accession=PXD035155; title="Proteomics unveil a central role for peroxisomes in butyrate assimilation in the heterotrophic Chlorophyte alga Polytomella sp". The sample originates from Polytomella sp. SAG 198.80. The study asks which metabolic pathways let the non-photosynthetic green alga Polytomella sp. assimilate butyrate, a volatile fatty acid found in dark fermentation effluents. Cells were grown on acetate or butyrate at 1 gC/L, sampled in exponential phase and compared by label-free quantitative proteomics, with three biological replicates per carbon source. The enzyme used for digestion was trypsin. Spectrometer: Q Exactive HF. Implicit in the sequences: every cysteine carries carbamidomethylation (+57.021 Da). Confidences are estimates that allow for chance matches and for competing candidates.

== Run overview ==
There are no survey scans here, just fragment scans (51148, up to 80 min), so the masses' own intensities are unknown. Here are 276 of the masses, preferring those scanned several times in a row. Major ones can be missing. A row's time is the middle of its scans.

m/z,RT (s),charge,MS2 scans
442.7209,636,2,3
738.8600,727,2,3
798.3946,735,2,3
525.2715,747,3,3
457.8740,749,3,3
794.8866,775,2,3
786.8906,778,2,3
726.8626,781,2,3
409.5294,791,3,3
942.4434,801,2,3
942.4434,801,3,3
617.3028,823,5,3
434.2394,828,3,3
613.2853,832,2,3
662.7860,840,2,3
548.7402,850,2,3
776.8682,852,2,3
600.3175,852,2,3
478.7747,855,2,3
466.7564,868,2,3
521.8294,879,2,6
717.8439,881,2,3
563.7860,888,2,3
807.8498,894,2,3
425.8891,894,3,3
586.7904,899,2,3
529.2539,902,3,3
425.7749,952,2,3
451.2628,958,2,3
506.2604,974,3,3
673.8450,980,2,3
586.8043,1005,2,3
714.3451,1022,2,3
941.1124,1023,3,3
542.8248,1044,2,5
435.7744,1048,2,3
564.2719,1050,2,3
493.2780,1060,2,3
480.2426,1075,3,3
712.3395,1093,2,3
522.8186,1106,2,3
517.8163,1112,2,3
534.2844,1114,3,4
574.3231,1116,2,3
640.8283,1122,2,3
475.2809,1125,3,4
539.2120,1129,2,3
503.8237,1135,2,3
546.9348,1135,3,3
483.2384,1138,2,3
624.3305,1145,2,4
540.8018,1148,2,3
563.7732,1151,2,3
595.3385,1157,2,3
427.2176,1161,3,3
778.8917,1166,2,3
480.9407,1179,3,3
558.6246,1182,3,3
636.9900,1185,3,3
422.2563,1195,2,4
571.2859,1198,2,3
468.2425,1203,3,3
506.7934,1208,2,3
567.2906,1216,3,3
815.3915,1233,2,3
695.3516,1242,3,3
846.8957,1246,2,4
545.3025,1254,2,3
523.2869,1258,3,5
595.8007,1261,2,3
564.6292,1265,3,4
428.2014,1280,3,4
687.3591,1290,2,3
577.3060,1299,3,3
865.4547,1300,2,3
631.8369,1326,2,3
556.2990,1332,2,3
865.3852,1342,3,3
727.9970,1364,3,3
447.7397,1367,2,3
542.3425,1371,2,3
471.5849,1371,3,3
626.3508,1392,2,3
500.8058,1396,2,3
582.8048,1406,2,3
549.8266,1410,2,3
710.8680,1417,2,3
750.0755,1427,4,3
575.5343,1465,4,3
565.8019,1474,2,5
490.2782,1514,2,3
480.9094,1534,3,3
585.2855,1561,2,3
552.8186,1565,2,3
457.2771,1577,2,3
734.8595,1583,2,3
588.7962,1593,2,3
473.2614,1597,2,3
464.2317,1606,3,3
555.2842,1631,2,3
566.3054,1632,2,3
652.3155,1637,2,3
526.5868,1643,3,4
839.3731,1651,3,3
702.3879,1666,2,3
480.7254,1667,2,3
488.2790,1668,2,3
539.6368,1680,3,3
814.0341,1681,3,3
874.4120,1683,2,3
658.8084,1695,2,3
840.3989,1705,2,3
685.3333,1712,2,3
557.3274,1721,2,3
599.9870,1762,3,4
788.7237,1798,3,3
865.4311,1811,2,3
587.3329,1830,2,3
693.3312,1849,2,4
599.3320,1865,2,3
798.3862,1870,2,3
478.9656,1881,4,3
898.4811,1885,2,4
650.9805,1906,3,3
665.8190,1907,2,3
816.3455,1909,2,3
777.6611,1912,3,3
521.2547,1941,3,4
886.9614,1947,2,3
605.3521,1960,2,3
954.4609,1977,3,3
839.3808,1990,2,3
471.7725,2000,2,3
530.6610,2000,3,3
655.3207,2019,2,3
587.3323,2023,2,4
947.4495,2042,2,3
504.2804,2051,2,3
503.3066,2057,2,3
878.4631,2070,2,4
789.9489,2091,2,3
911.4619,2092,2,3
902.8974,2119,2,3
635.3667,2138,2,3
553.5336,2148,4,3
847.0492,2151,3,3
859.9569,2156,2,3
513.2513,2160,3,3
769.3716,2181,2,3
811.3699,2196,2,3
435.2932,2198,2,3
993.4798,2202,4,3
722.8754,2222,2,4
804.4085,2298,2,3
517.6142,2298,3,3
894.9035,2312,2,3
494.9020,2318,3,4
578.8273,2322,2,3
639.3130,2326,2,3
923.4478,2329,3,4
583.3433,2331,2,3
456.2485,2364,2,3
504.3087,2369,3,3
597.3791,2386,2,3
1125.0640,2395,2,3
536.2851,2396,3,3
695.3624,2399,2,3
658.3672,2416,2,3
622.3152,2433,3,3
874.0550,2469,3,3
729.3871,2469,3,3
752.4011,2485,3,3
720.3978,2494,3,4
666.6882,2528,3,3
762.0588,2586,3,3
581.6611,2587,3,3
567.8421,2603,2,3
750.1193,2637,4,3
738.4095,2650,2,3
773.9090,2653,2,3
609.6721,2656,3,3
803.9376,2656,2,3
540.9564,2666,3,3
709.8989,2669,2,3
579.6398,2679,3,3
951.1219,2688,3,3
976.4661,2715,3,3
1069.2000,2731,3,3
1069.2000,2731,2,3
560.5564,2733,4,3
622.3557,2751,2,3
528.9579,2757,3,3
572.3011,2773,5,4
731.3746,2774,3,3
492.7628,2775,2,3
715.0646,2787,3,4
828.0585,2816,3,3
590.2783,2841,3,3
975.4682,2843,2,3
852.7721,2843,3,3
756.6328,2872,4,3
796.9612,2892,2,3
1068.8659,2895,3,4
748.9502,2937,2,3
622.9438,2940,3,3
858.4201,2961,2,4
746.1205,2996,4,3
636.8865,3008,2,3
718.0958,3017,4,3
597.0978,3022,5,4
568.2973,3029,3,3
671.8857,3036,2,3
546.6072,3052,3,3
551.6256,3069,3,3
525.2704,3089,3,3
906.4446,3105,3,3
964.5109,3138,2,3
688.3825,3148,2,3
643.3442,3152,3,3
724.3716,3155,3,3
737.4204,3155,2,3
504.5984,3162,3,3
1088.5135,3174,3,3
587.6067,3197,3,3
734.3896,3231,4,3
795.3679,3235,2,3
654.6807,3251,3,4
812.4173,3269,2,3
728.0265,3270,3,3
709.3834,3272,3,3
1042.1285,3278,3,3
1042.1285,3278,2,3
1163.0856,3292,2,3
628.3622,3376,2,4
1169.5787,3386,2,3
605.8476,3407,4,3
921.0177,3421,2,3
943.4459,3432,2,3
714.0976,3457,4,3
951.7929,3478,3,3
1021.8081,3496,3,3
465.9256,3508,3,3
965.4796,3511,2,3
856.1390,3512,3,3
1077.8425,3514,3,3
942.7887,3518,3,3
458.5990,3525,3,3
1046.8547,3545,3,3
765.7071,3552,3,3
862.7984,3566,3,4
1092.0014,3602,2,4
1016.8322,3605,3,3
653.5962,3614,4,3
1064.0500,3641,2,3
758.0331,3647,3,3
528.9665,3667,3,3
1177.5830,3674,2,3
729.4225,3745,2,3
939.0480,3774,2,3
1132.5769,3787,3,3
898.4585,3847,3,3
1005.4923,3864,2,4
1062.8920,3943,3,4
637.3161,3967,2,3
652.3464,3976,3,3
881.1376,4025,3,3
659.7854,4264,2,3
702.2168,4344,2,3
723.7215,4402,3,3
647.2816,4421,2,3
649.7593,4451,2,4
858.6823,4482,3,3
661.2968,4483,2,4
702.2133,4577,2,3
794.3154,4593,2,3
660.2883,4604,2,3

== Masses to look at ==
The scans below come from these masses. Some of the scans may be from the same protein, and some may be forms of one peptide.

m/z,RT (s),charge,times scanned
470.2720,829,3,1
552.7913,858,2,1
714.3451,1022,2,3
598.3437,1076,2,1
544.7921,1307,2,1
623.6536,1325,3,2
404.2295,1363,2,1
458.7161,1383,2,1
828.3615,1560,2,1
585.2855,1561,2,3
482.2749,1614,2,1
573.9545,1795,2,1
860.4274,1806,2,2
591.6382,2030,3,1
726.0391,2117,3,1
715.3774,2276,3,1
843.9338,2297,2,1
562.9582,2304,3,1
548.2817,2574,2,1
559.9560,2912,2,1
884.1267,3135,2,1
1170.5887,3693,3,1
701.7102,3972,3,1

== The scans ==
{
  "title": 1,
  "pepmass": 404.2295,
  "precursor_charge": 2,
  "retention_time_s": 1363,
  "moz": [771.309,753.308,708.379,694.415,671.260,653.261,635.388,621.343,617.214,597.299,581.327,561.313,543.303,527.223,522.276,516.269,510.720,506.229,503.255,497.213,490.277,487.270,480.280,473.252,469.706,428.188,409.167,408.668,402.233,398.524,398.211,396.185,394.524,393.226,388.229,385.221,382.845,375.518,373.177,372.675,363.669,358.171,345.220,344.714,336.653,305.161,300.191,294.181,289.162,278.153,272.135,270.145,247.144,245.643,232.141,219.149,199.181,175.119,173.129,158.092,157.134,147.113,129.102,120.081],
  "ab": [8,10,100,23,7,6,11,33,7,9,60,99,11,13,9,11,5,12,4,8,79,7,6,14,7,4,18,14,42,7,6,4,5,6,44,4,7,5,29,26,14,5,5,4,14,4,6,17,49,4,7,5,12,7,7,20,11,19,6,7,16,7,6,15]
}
Labelled peaks: imm. F = 120.081; y1-NH3 = 158.092; y1 = 175.119; a2 = 219.149; y4^2+ = 245.643; b2 = 247.144; y2-NH3 = 305.161; y3 = 393.226; y4-NH3 = 473.252; y4 = 490.277; y5 = 561.313; y6 = 708.379
Match: VFAPAFR (confidence 0.99)

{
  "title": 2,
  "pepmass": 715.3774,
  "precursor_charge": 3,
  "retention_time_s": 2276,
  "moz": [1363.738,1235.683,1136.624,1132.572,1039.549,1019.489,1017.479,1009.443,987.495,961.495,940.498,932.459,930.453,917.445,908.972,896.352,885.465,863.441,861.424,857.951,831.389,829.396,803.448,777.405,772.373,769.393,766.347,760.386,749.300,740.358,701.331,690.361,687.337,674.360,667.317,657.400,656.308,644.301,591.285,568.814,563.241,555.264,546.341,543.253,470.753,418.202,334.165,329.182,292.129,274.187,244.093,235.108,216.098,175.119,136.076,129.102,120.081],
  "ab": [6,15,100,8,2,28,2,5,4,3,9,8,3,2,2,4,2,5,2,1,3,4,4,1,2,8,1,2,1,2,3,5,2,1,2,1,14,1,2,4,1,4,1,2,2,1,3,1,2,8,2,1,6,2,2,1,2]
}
Labelled peaks: imm. Y = 136.076; y1 = 175.119; b2 = 216.098; y2 = 274.187; int YQ = 292.129; b3 = 329.182; y8^2+ = 470.753; int PVHIV = 546.341; y10^2+ = 568.814; y5 = 591.285; y6 = 690.361; y7 = 803.448; y15^2+ = 857.951; y8 = 940.498; y10 = 1136.624; y11 = 1235.683; y12 = 1363.738
Match: SQLTSTYQVPVHIVAMDVR (confidence 0.99)

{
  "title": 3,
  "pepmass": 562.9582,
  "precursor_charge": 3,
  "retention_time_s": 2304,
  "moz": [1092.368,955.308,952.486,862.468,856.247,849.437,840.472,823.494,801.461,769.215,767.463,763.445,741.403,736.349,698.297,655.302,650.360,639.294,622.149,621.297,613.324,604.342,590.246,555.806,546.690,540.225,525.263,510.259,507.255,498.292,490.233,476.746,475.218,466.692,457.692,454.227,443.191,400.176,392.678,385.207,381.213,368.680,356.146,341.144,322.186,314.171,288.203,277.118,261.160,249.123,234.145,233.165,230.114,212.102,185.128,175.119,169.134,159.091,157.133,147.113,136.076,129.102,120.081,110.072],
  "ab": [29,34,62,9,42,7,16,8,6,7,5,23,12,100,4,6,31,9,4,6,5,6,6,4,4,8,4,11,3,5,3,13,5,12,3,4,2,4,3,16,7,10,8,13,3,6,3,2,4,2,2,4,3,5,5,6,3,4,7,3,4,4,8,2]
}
Labelled peaks: imm. F = 120.081; y1-H2O = 129.102; y1 = 147.113; a2 = 157.133; b2 = 185.128; y2 = 234.145; b3 = 314.171; int PDQ = 341.144; int PEE = 356.146; y6^2+ = 368.680; y3 = 381.213; b4 = 385.207; int LPDQ = 454.227; b5 = 498.292; y4 = 510.259; int PEEFS = 590.246; y5 = 639.294; y6 = 736.349; y7 = 849.437
Match: AIEALPDQLPEEFSK (confidence 0.99)

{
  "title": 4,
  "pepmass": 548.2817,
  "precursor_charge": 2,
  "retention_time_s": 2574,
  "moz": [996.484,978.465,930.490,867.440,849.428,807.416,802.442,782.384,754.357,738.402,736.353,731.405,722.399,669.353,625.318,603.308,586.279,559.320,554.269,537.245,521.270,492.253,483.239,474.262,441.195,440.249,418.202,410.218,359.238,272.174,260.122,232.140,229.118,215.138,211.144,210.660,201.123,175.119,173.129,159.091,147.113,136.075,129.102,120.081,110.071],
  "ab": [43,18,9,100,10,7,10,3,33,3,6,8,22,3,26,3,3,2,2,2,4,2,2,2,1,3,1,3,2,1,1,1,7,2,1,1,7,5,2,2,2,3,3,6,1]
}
Labelled peaks: a2 = 201.123; b2 = 229.118; y4 = 441.195; y6 = 625.318; y7-H2O = 736.353; y7 = 754.357; y8-H2O = 849.428; y8 = 867.440; y9-H2O = 978.465; y9 = 996.484
Match: VEIEAIASLE and a sodium ion in place of a proton (+21.982 Da), position not fixed by the fragments (confidence 0.90)

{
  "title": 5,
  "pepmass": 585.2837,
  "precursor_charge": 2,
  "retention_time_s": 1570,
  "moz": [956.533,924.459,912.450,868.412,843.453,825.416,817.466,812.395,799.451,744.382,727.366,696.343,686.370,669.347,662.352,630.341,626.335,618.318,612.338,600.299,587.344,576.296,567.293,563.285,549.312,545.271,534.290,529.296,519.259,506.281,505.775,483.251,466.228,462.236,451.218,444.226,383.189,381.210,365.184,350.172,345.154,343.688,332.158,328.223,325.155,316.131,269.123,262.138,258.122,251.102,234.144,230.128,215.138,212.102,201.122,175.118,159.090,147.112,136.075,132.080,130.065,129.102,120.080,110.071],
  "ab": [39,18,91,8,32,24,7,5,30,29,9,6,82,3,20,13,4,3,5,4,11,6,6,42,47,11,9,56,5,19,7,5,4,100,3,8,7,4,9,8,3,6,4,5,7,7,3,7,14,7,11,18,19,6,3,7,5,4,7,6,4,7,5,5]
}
Labelled peaks: y1-H2O = 129.102; imm. Y = 136.075; y1 = 147.112; imm. W = 159.090; a2 = 230.128; y2 = 234.144; b2 = 258.122; int PMS = 316.131; int SYV-H2O = 332.158; b3 = 345.154; int SYV = 350.172; y3 = 365.184; y4-H2O = 444.226; int SYVT = 451.218; y4 = 462.236; y5-H2O = 545.271; y5 = 563.285; y6 = 662.352; y7 = 825.416; y8 = 912.450
Match: AWSYVTPMSK (confidence 0.99)

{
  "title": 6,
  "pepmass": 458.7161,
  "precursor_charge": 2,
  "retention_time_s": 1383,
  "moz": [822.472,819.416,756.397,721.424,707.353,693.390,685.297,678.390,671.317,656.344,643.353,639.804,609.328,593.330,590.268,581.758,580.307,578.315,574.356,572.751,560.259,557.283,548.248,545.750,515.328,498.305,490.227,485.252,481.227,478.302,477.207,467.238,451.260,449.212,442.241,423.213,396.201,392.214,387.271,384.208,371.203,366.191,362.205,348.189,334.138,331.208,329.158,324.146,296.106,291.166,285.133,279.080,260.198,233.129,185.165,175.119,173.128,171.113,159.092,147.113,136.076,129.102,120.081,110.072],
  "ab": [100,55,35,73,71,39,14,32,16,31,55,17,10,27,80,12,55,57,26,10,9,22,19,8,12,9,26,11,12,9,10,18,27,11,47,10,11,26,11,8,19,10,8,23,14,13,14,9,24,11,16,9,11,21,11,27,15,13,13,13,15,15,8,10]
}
Labelled peaks: imm. F = 120.081; y1-H2O = 129.102; imm. Y = 136.076; y1 = 147.113; y2 = 260.198; a2 = 296.106; y4 = 478.302; y5 = 593.330; y6 = 756.397
Match: CYDFALK (confidence 0.85)

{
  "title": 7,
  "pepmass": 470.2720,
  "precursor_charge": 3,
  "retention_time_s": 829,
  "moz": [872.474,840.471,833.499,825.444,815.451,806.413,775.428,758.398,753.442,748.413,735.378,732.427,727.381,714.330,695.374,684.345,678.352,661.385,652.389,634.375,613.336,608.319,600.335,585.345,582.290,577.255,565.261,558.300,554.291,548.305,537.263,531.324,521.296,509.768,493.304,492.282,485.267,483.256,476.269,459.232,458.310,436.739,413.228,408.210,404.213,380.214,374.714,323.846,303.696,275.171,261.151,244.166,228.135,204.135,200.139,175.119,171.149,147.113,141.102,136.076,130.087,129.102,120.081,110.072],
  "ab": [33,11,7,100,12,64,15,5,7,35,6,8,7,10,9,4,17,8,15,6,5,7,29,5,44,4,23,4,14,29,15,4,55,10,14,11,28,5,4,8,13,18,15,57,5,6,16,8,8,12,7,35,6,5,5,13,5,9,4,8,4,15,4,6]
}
Labelled peaks: imm. H = 110.072; y1-H2O = 129.102; y1-NH3 = 130.087; y1 = 147.113; y2 = 204.135; int VAG = 228.135; b5^2+ = 261.151; y3 = 275.171; b7^2+ = 374.714; a4 = 380.214; b4 = 408.210; b10-NH3^2+ = 509.768; b5 = 521.296; y6 = 548.305; b6 = 634.375; y7 = 661.385; b7 = 748.413; y8-NH3 = 758.398; y8 = 775.428
Match: GRGHLINISSVAGK (confidence 0.99)

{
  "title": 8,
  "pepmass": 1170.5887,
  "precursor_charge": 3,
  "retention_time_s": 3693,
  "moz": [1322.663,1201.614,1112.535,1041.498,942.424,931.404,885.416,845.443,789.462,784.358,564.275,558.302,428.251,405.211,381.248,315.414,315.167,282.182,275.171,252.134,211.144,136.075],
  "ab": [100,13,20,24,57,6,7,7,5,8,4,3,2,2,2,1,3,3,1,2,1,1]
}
Labelled peaks: imm. Y = 136.075; int LP = 211.144; y2 = 275.171; int LPA = 282.182; b3 = 315.167; int PLAV = 381.248; b4 = 428.251; b5-NH3 = 558.302; y4 = 564.275; y6 = 784.358; b7 = 789.462; y7 = 885.416; y8 = 942.424; y9 = 1041.498; y10 = 1112.535; y12 = 1322.663
Match: LSNIFLTSDISNLPATYSSYPLAVGTGYW(+31.99)AQK (confidence 0.40)

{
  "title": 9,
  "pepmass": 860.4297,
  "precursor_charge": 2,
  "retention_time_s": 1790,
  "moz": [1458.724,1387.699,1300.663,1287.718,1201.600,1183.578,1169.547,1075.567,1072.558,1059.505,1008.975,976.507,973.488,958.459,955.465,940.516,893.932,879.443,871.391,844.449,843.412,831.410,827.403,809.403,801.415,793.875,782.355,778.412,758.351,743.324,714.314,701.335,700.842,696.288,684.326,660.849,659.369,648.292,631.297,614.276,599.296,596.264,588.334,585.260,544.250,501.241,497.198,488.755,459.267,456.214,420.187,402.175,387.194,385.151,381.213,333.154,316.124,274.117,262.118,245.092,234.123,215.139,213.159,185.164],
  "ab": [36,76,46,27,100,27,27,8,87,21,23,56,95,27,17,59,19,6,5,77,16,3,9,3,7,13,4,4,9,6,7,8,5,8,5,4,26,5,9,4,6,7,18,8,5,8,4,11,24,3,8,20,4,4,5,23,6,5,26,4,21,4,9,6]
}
Labelled peaks: a2 = 234.123; b2-NH3 = 245.092; b2 = 262.118; b3-NH3 = 316.124; b3 = 333.154; b4-H2O = 402.175; b4 = 420.187; b5-H2O = 501.241; y5 = 588.334; b6 = 648.292; y6 = 659.369; y8 = 844.449; y9 = 973.488; y10 = 1072.558; y11 = 1201.600; y12 = 1300.663; y13 = 1387.699; y14 = 1458.724
Match: NFASVEVEGQAEQALK (confidence 0.99)

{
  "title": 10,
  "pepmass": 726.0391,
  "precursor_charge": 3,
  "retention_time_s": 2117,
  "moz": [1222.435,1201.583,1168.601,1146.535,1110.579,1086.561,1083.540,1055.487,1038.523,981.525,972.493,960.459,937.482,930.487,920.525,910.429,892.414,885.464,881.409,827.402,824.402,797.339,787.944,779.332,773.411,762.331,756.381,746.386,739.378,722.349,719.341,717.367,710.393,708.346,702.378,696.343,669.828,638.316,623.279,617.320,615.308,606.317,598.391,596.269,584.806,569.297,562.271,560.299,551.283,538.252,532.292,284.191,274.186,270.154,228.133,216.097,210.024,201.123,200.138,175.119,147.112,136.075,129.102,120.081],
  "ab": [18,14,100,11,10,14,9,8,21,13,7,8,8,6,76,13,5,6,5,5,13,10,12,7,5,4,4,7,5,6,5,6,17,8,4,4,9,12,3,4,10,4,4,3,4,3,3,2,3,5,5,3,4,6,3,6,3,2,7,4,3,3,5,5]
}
Labelled peaks: imm. Y = 136.075; y1 = 175.119; b2 = 216.097; y2 = 274.186; y10^2+ = 584.806; y5 = 623.279; y6 = 722.349; y8 = 972.493; y10 = 1168.601
Match: SQLTSTYQVPVHIVAM(+31.99)DVR (confidence 0.40)

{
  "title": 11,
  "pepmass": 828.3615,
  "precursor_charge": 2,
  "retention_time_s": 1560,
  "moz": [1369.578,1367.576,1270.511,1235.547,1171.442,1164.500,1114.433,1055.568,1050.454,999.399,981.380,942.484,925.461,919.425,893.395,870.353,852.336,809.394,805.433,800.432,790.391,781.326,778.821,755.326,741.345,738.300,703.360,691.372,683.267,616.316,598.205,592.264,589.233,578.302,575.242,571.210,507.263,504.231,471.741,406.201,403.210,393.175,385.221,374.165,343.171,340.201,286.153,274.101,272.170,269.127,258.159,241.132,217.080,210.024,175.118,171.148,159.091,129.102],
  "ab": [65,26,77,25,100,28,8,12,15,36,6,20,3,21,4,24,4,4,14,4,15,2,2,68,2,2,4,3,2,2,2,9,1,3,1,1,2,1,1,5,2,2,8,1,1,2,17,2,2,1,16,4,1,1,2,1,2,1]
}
Labelled peaks: y1 = 175.118; b2 = 217.080; y2 = 272.170; b3 = 274.101; y3 = 403.210; b6-NH3 = 589.233; y5 = 616.316; y6 = 703.360; y7 = 790.391; y8 = 919.425; y9 = 1050.454; y10 = 1164.500; y11 = 1235.547
Match: SEGFANMESSNVMPR (confidence 0.99)

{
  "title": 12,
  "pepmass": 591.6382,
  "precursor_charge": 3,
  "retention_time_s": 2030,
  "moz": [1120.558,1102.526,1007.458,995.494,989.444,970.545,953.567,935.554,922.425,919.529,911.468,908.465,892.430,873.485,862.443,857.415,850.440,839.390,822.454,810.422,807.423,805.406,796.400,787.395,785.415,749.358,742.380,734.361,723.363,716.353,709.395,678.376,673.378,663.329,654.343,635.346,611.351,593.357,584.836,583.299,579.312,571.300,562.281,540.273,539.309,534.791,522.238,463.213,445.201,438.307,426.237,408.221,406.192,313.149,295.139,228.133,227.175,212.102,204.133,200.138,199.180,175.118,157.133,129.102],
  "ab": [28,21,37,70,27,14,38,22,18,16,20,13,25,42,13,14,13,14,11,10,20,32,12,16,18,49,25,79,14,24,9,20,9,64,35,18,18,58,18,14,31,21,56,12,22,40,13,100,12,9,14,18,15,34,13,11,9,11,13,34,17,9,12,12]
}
Labelled peaks: y1-H2O = 129.102; int II-CO = 199.180; a2 = 200.138; y2 = 204.133; int PN = 212.102; int II = 227.175; b2 = 228.133; int PNT-H2O = 295.139; int PNT = 313.149; y4 = 406.192; y5-H2O = 445.201; y5 = 463.213; b5 = 540.273; y6 = 562.281; b6-H2O = 635.346; int PNTIID = 654.343; y7 = 663.329; y8-H2O = 716.353; y8 = 734.361; y9-H2O = 787.395; y9 = 805.406; y10 = 892.430; y11-H2O = 989.444; y11 = 1007.458; y12-H2O = 1102.526
Match: NLPNTIIDSAATVGSDGK (confidence 0.99)

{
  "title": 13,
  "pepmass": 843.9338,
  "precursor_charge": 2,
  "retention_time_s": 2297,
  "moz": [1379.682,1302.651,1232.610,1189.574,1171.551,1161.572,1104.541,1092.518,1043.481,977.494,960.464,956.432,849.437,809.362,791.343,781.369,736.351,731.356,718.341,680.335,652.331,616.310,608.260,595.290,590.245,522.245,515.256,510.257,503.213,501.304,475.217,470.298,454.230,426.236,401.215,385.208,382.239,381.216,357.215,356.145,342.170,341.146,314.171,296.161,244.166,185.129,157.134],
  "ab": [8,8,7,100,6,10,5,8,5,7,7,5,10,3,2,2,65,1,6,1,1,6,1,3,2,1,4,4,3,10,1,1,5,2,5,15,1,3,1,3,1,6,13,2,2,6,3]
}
The same neutral mass as scan 3, at another charge and at about the same time. The peaks in common include that scan's b2, b3, b4, y3, y4, y6 and y7.
Labelled peaks: a2 = 157.134; b2 = 185.129; b3-H2O = 296.161; b3 = 314.171; int PDQ = 341.146; int PEE = 356.145; a4 = 357.215; y3 = 381.216; b4 = 385.208; int LPDQ = 454.230; int PEEF = 503.213; y4 = 510.257; int PEEFS = 590.245; y10^2+ = 595.290; y6-H2O = 718.341; y6 = 736.351; y7 = 849.437; y8-NH3 = 960.464; y8 = 977.494; y9 = 1092.518; y10 = 1189.574; y11 = 1302.651
Match: AIEALPDQLPEEFSK (confidence 0.99)

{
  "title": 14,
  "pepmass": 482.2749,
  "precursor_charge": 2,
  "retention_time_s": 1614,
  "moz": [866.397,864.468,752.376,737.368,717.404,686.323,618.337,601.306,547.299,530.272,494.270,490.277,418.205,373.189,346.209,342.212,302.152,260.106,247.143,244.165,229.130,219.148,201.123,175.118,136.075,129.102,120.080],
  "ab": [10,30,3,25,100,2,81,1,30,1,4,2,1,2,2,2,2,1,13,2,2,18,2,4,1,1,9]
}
Labelled peaks: imm. F = 120.080; y1 = 175.118; a2 = 219.148; b2-H2O = 229.130; b2 = 247.143; int AGM = 260.106; int GMI = 302.152; y3-NH3 = 342.212; b3 = 346.209; int AGMI = 373.189; y4 = 490.277; y5-NH3 = 530.272; y5 = 547.299; y6-NH3 = 601.306; y6 = 618.337; y7 = 717.404; y8 = 864.468
Match: VFVAGMIAR (confidence 0.99)

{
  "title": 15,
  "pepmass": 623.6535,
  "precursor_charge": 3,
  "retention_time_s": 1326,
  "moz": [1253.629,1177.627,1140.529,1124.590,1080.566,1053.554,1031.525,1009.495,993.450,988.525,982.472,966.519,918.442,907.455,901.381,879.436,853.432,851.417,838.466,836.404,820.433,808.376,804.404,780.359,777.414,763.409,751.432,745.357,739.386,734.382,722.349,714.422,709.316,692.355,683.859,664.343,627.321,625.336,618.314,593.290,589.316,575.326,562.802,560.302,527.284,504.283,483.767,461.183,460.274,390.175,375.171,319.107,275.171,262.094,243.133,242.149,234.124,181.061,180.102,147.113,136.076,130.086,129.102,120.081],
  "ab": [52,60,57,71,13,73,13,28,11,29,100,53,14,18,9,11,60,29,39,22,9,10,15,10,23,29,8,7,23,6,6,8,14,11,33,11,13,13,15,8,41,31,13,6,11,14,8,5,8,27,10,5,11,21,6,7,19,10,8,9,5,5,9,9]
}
Labelled peaks: y1-H2O = 129.102; y1-NH3 = 130.086; imm. Y = 136.076; y1 = 147.113; int GAI = 242.149; b3 = 319.107; y4 = 460.274; y9^2+ = 483.767; y10^2+ = 527.284; y11^2+ = 562.802; y12-H2O^2+ = 618.314; y12^2+ = 627.321; y13^2+ = 683.859; b7 = 745.357; y6 = 751.432; y7 = 838.466; y9 = 966.519; y10 = 1053.554; y11 = 1124.590; y12 = 1253.629
Match: NM(+15.99)GAILEASGASYKDVVK (confidence 0.99)

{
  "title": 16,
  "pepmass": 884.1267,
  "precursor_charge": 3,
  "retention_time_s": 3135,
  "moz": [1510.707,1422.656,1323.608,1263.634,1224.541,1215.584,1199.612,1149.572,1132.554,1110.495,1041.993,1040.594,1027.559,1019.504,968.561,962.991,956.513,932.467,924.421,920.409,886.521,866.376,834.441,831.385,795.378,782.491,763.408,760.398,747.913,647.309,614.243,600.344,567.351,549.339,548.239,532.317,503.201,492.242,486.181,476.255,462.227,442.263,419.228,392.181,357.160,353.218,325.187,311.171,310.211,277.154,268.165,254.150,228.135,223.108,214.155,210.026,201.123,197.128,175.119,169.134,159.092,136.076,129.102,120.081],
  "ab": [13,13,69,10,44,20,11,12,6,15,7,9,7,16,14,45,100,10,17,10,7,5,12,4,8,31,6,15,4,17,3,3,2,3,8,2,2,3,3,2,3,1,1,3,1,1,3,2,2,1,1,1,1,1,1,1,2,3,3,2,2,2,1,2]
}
Labelled peaks: y1 = 175.119; b3 = 254.150; int APV = 268.165; int PVL = 310.211; int PDSAD = 486.181; y6 = 548.239; b6-H2O = 549.339; b6 = 567.351; int PDSADQ = 614.243; y7 = 647.309; y8 = 760.398; y10 = 956.513; y11 = 1027.559
Match: GPVLSLISLEPDSADQAPVIVSGGGDR via the M+1 peak (confidence 0.85) / GPVLSLISLEPDSADQ(+0.98)APVIVSGGGDR (confidence 0.05)

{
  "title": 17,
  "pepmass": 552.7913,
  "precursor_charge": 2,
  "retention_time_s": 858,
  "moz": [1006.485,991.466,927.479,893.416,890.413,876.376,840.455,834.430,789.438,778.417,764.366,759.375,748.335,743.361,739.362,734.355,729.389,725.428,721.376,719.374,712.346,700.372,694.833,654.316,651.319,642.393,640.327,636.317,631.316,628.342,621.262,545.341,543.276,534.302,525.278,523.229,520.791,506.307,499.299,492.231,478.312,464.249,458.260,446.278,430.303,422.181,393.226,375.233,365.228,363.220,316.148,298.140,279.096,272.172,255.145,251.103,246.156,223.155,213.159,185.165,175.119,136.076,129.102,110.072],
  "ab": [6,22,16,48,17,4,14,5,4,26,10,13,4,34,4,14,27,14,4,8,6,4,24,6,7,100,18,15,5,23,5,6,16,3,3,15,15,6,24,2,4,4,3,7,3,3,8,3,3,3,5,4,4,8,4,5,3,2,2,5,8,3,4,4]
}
Labelled peaks: y1 = 175.119; b3-H2O = 298.140; b3 = 316.148; y3 = 375.233; y4 = 446.278; p-CH4SO^2+ = 520.791; y5 = 545.341; y6 = 642.393; b7-H2O = 712.346; y7-CH4SO = 725.428; y7 = 789.438; y8-CH4SO = 840.455
Match: LSDM(+15.99)PVAISR (confidence 0.99)
Probably mixed in: GVVHITGGGM(+15.99)TENIPR (3+), giving y2 = 272.172; b4 = 393.226; y4 = 499.299; b5 = 506.307; y5 = 628.342; y6 = 729.389; b9 = 778.417

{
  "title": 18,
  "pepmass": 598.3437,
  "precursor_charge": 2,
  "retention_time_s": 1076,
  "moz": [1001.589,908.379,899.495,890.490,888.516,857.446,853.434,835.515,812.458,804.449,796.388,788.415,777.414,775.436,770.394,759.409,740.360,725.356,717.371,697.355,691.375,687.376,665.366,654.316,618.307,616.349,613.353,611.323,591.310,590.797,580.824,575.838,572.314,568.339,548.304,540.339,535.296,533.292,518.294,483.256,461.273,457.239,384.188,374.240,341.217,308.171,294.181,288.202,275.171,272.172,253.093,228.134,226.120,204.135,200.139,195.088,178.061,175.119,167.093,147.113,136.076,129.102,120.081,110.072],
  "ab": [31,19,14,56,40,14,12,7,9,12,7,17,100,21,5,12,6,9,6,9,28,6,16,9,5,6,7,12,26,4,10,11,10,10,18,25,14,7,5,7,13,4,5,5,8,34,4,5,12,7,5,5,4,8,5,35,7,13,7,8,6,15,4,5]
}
Relative to scan 7, this peptide measures about 213.12 Da lighter. Recurring here: scan 7's y1, y2, y3, y6 and y8. Moved by the same mass: scan 7's b4 to 195.088 (b2 here), b5 to 308.171 (b3 here), b7 to 535.296 (b5 here).
Labelled peaks: imm. H = 110.072; y1-H2O = 129.102; y1 = 147.113; a2 = 167.093; b2 = 195.088; y2 = 204.135; int VAG = 228.134; y3 = 275.171; b3 = 308.171; int LIN = 341.217; y4 = 374.240; y5 = 461.273; b5 = 535.296; y6 = 548.304; y8 = 775.436; y9 = 888.516; y10 = 1001.589
Match: GHLINISSVAGK (confidence 0.99)

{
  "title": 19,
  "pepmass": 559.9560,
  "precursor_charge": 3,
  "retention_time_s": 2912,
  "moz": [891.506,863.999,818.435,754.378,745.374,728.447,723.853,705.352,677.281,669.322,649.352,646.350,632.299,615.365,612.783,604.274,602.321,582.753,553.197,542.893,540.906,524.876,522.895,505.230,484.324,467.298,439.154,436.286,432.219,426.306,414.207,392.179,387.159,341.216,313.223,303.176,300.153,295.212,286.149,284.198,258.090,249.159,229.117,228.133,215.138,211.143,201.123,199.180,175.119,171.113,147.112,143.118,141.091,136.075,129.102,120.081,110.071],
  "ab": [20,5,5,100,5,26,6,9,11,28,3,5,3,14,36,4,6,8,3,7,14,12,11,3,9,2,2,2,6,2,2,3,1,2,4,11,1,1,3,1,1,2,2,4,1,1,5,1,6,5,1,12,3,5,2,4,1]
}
Labelled peaks: none made
Match: not identified

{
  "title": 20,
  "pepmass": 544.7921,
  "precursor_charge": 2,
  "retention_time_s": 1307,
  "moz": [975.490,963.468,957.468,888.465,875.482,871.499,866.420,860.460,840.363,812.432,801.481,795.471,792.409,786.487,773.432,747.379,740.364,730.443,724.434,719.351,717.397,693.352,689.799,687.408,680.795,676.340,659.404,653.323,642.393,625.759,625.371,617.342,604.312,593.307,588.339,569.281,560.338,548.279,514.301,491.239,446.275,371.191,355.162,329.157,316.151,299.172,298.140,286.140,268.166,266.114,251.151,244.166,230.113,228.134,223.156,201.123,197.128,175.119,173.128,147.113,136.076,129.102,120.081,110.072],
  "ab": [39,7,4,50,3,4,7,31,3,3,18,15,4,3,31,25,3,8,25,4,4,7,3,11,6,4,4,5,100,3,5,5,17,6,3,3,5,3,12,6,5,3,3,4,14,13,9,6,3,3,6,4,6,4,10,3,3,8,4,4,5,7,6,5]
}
Compared with scan 17, the neutral mass is about 16.00 Da lighter. Recurring here: scan 17's b3, y1, y4 and y6. Shifted by that mass: scan 17's y7 to 773.432.
Labelled peaks: a2 = 173.128; y1 = 175.119; int PV = 197.128; b2 = 201.123; int PVA = 268.166; b3-H2O = 298.140; b3 = 316.151; y4 = 446.275; y6-NH3 = 625.371; y6 = 642.393; y7 = 773.432; y8 = 888.465; y9 = 975.490
Match: LSDMPVAISR (confidence 0.99)

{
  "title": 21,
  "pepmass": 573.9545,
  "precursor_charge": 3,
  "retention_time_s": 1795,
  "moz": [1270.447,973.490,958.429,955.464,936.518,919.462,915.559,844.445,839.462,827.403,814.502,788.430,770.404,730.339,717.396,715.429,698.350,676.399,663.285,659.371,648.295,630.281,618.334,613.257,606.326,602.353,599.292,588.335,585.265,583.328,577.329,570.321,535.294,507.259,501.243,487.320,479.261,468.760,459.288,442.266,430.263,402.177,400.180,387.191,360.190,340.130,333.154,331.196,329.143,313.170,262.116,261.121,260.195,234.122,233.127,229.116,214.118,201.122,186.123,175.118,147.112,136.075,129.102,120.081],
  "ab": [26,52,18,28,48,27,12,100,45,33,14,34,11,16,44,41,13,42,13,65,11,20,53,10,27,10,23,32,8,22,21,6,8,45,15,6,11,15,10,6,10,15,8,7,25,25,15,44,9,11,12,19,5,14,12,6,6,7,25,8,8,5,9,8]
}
Same neutral mass as scan 9, in a different charge state and at about the same time. The peaks in common include that scan's b2, b3, b6, y5, y6, y8 and y9.
Labelled peaks: imm. F = 120.081; y1-H2O = 129.102; y1 = 147.112; a2 = 234.122; y2 = 260.195; b2 = 262.116; int QAE = 329.143; b3 = 333.154; int AEQA = 400.180; b4-H2O = 402.177; y4-NH3 = 442.266; y4 = 459.288; b5-H2O = 501.243; y5-H2O = 570.321; y5 = 588.335; b6-H2O = 630.281; b6 = 648.295; y6 = 659.371; b7-NH3 = 730.339; y7-NH3 = 770.404; y8 = 844.445; y9 = 973.490
Match: NFASVEVEGQAEQALK (confidence 0.99)

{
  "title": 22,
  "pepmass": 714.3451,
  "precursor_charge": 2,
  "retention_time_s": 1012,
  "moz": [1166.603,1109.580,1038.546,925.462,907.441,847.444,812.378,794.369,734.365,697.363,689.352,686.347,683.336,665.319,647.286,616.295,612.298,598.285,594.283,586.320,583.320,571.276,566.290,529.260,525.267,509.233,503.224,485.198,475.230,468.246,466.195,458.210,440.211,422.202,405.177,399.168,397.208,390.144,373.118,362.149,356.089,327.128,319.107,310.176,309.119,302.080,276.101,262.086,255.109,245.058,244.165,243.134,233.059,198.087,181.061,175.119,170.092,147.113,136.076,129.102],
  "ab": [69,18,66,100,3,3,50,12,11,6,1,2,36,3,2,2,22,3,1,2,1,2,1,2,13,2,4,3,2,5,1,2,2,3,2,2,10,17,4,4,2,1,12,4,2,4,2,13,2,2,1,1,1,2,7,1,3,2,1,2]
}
Compared with scan 15, the neutral mass is about 441.26 Da lighter. The peaks in common include scan 15's b3 and y1. Moved by the same mass: scan 15's y6 to 310.176 (y2 here), y7 to 397.208 (y3 here), y9 to 525.267 (y5 here), y10 to 612.298 (y6 here), y11 to 683.336 (y7 here).
Labelled peaks: y1-H2O = 129.102; imm. Y = 136.076; y1 = 147.113; b2-CH4SO = 198.087; int LE = 243.134; b2-NH3 = 245.058; b3-CH4SO = 255.109; b2 = 262.086; int M(+15.99)GA = 276.101; b3-NH3 = 302.080; y2 = 310.176; b3 = 319.107; a4 = 362.149; b4-NH3 = 373.118; b4 = 390.144; y3 = 397.208; y4 = 468.246; a5 = 475.230; b5 = 503.224; y5 = 525.267; y6-H2O = 594.283; y6 = 612.298; y7-H2O = 665.319; y7 = 683.336; y8-H2O = 794.369; y8 = 812.378; y9 = 925.462; y10 = 1038.546; y11 = 1109.580; y12 = 1166.603
Match: NM(+15.99)GAILEASGASYK (confidence 0.99)

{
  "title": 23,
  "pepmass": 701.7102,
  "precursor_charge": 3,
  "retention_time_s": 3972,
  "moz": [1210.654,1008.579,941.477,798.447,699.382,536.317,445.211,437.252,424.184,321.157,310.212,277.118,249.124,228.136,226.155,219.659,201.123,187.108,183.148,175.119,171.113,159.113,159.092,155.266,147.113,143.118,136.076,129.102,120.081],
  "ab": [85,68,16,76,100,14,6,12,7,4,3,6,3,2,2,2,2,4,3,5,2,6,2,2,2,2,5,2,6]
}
Labelled peaks: imm. F = 120.081; imm. Y = 136.076; int AV-CO = 143.118; a2 = 159.113; int AV = 171.113; y1 = 175.119; b2 = 187.108; int FE-CO = 249.124; int FE = 277.118; int PLV = 310.212; y2-NH3 = 321.157; int FEF = 424.184; y3 = 437.252; b4-H2O = 445.211; y4 = 536.317; y5 = 699.382; y6 = 798.447; y8 = 1008.579; y10 = 1210.654
Match: SVFEFLAVDSPLVYVVYR (confidence 0.90)

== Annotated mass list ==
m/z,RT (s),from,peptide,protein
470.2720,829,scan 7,GRGHLINISSVAGK,Ketoreductase domain-containing protein (A0A7S0UK52)
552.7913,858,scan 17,LSDM(+15.99)PVAISR,Attractin/MKLN-like beta-propeller domain-containing protein (A0A7S0UVS6)
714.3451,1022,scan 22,NM(+15.99)GAILEASGASYK,Uncharacterized protein (A0A7S0YI07)
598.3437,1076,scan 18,GHLINISSVAGK,Ketoreductase domain-containing protein (A0A7S0UK52)
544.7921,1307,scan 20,LSDMPVAISR,Attractin/MKLN-like beta-propeller domain-containing protein (A0A7S0UVS6)
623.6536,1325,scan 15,NM(+15.99)GAILEASGASYKDVVK,Uncharacterized protein (A0A7S0YI07)
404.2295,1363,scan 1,VFAPAFR,DnaJ homolog subfamily C member 2 (A0A7S0USX6)
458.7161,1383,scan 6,CYDFALK,Attractin/MKLN-like beta-propeller domain-containing protein (A0A7S0UVS6)
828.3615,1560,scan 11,SEGFANMESSNVMPR,Attractin/MKLN-like beta-propeller domain-containing protein (A0A7S0UVS6)
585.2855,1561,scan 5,AWSYVTPMSK,Attractin/MKLN-like beta-propeller domain-containing protein (A0A7S0UVS6)
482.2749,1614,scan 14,VFVAGMIAR,Ketoreductase domain-containing protein (A0A7S0UK52)
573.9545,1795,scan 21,NFASVEVEGQAEQALK,Uncharacterized protein (A0A7S0YI07)
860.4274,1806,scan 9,NFASVEVEGQAEQALK,Uncharacterized protein (A0A7S0YI07)
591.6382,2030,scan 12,NLPNTIIDSAATVGSDGK,Attractin/MKLN-like beta-propeller domain-containing protein (A0A7S0UVS6)
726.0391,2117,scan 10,SQLTSTYQVPVHIVAM(+31.99)DVR (only a guess),"Ketoreductase domain-containing protein (A0A7S0UK52), if the peptide is right"
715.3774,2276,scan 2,SQLTSTYQVPVHIVAMDVR,Ketoreductase domain-containing protein (A0A7S0UK52)
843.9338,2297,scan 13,AIEALPDQLPEEFSK,Ketoreductase domain-containing protein (A0A7S0UK52)
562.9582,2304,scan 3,AIEALPDQLPEEFSK,Ketoreductase domain-containing protein (A0A7S0UK52)
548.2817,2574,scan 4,VEIEAIASLE + a sodium ion in place of a proton (+21.982 Da) (site open),Uncharacterized protein (A0A7S0YI07)
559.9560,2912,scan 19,no label,-
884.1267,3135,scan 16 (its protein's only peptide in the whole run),GPVLSLISLEPDSADQAPVIVSGGGDR via the M+1 peak,Uncharacterized protein (A0A6U0YXN7) (rests on one peptide)
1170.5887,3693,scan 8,LSNIFLTSDISNLPATYSSYPLAVGTGYW(+31.99)AQK (only a guess),"Attractin/MKLN-like beta-propeller domain-containing protein (A0A7S0UVS6), if the peptide is right"
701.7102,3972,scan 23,SVFEFLAVDSPLVYVVYR,Attractin/MKLN-like beta-propeller domain-containing protein (A0A7S0UVS6)

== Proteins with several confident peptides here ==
- Scans 2, 3, 7, 13, 14 and 18: 5 peptides of Ketoreductase domain-containing protein (PPAR00522_LOCUS1396, A0A7S0UK52, Polytomella parva). These scans cover residues 58-76, 80-94 and 136-158 of its 267 residues. Scan 10 may belong here too.
- Scans 4, 9, 15, 21 and 22: 4 peptides of Uncharacterized protein (PPAR00522_LOCUS7895, A0A7S0YI07, Polytomella parva). These scans cover residues 74-107 and 150-159 of its 159 residues.
- Scans 5, 6, 11, 12, 17, 20 and 23: 6 peptides of Attractin/MKLN-like beta-propeller domain-containing protein (PPAR00522_LOCUS9740, A0A7S0UVS6, Polytomella parva). These scans cover residues 10-24, 154-163, 206-223, 305-314 and 401-425 of its 441 residues. Scan 8 may belong here too.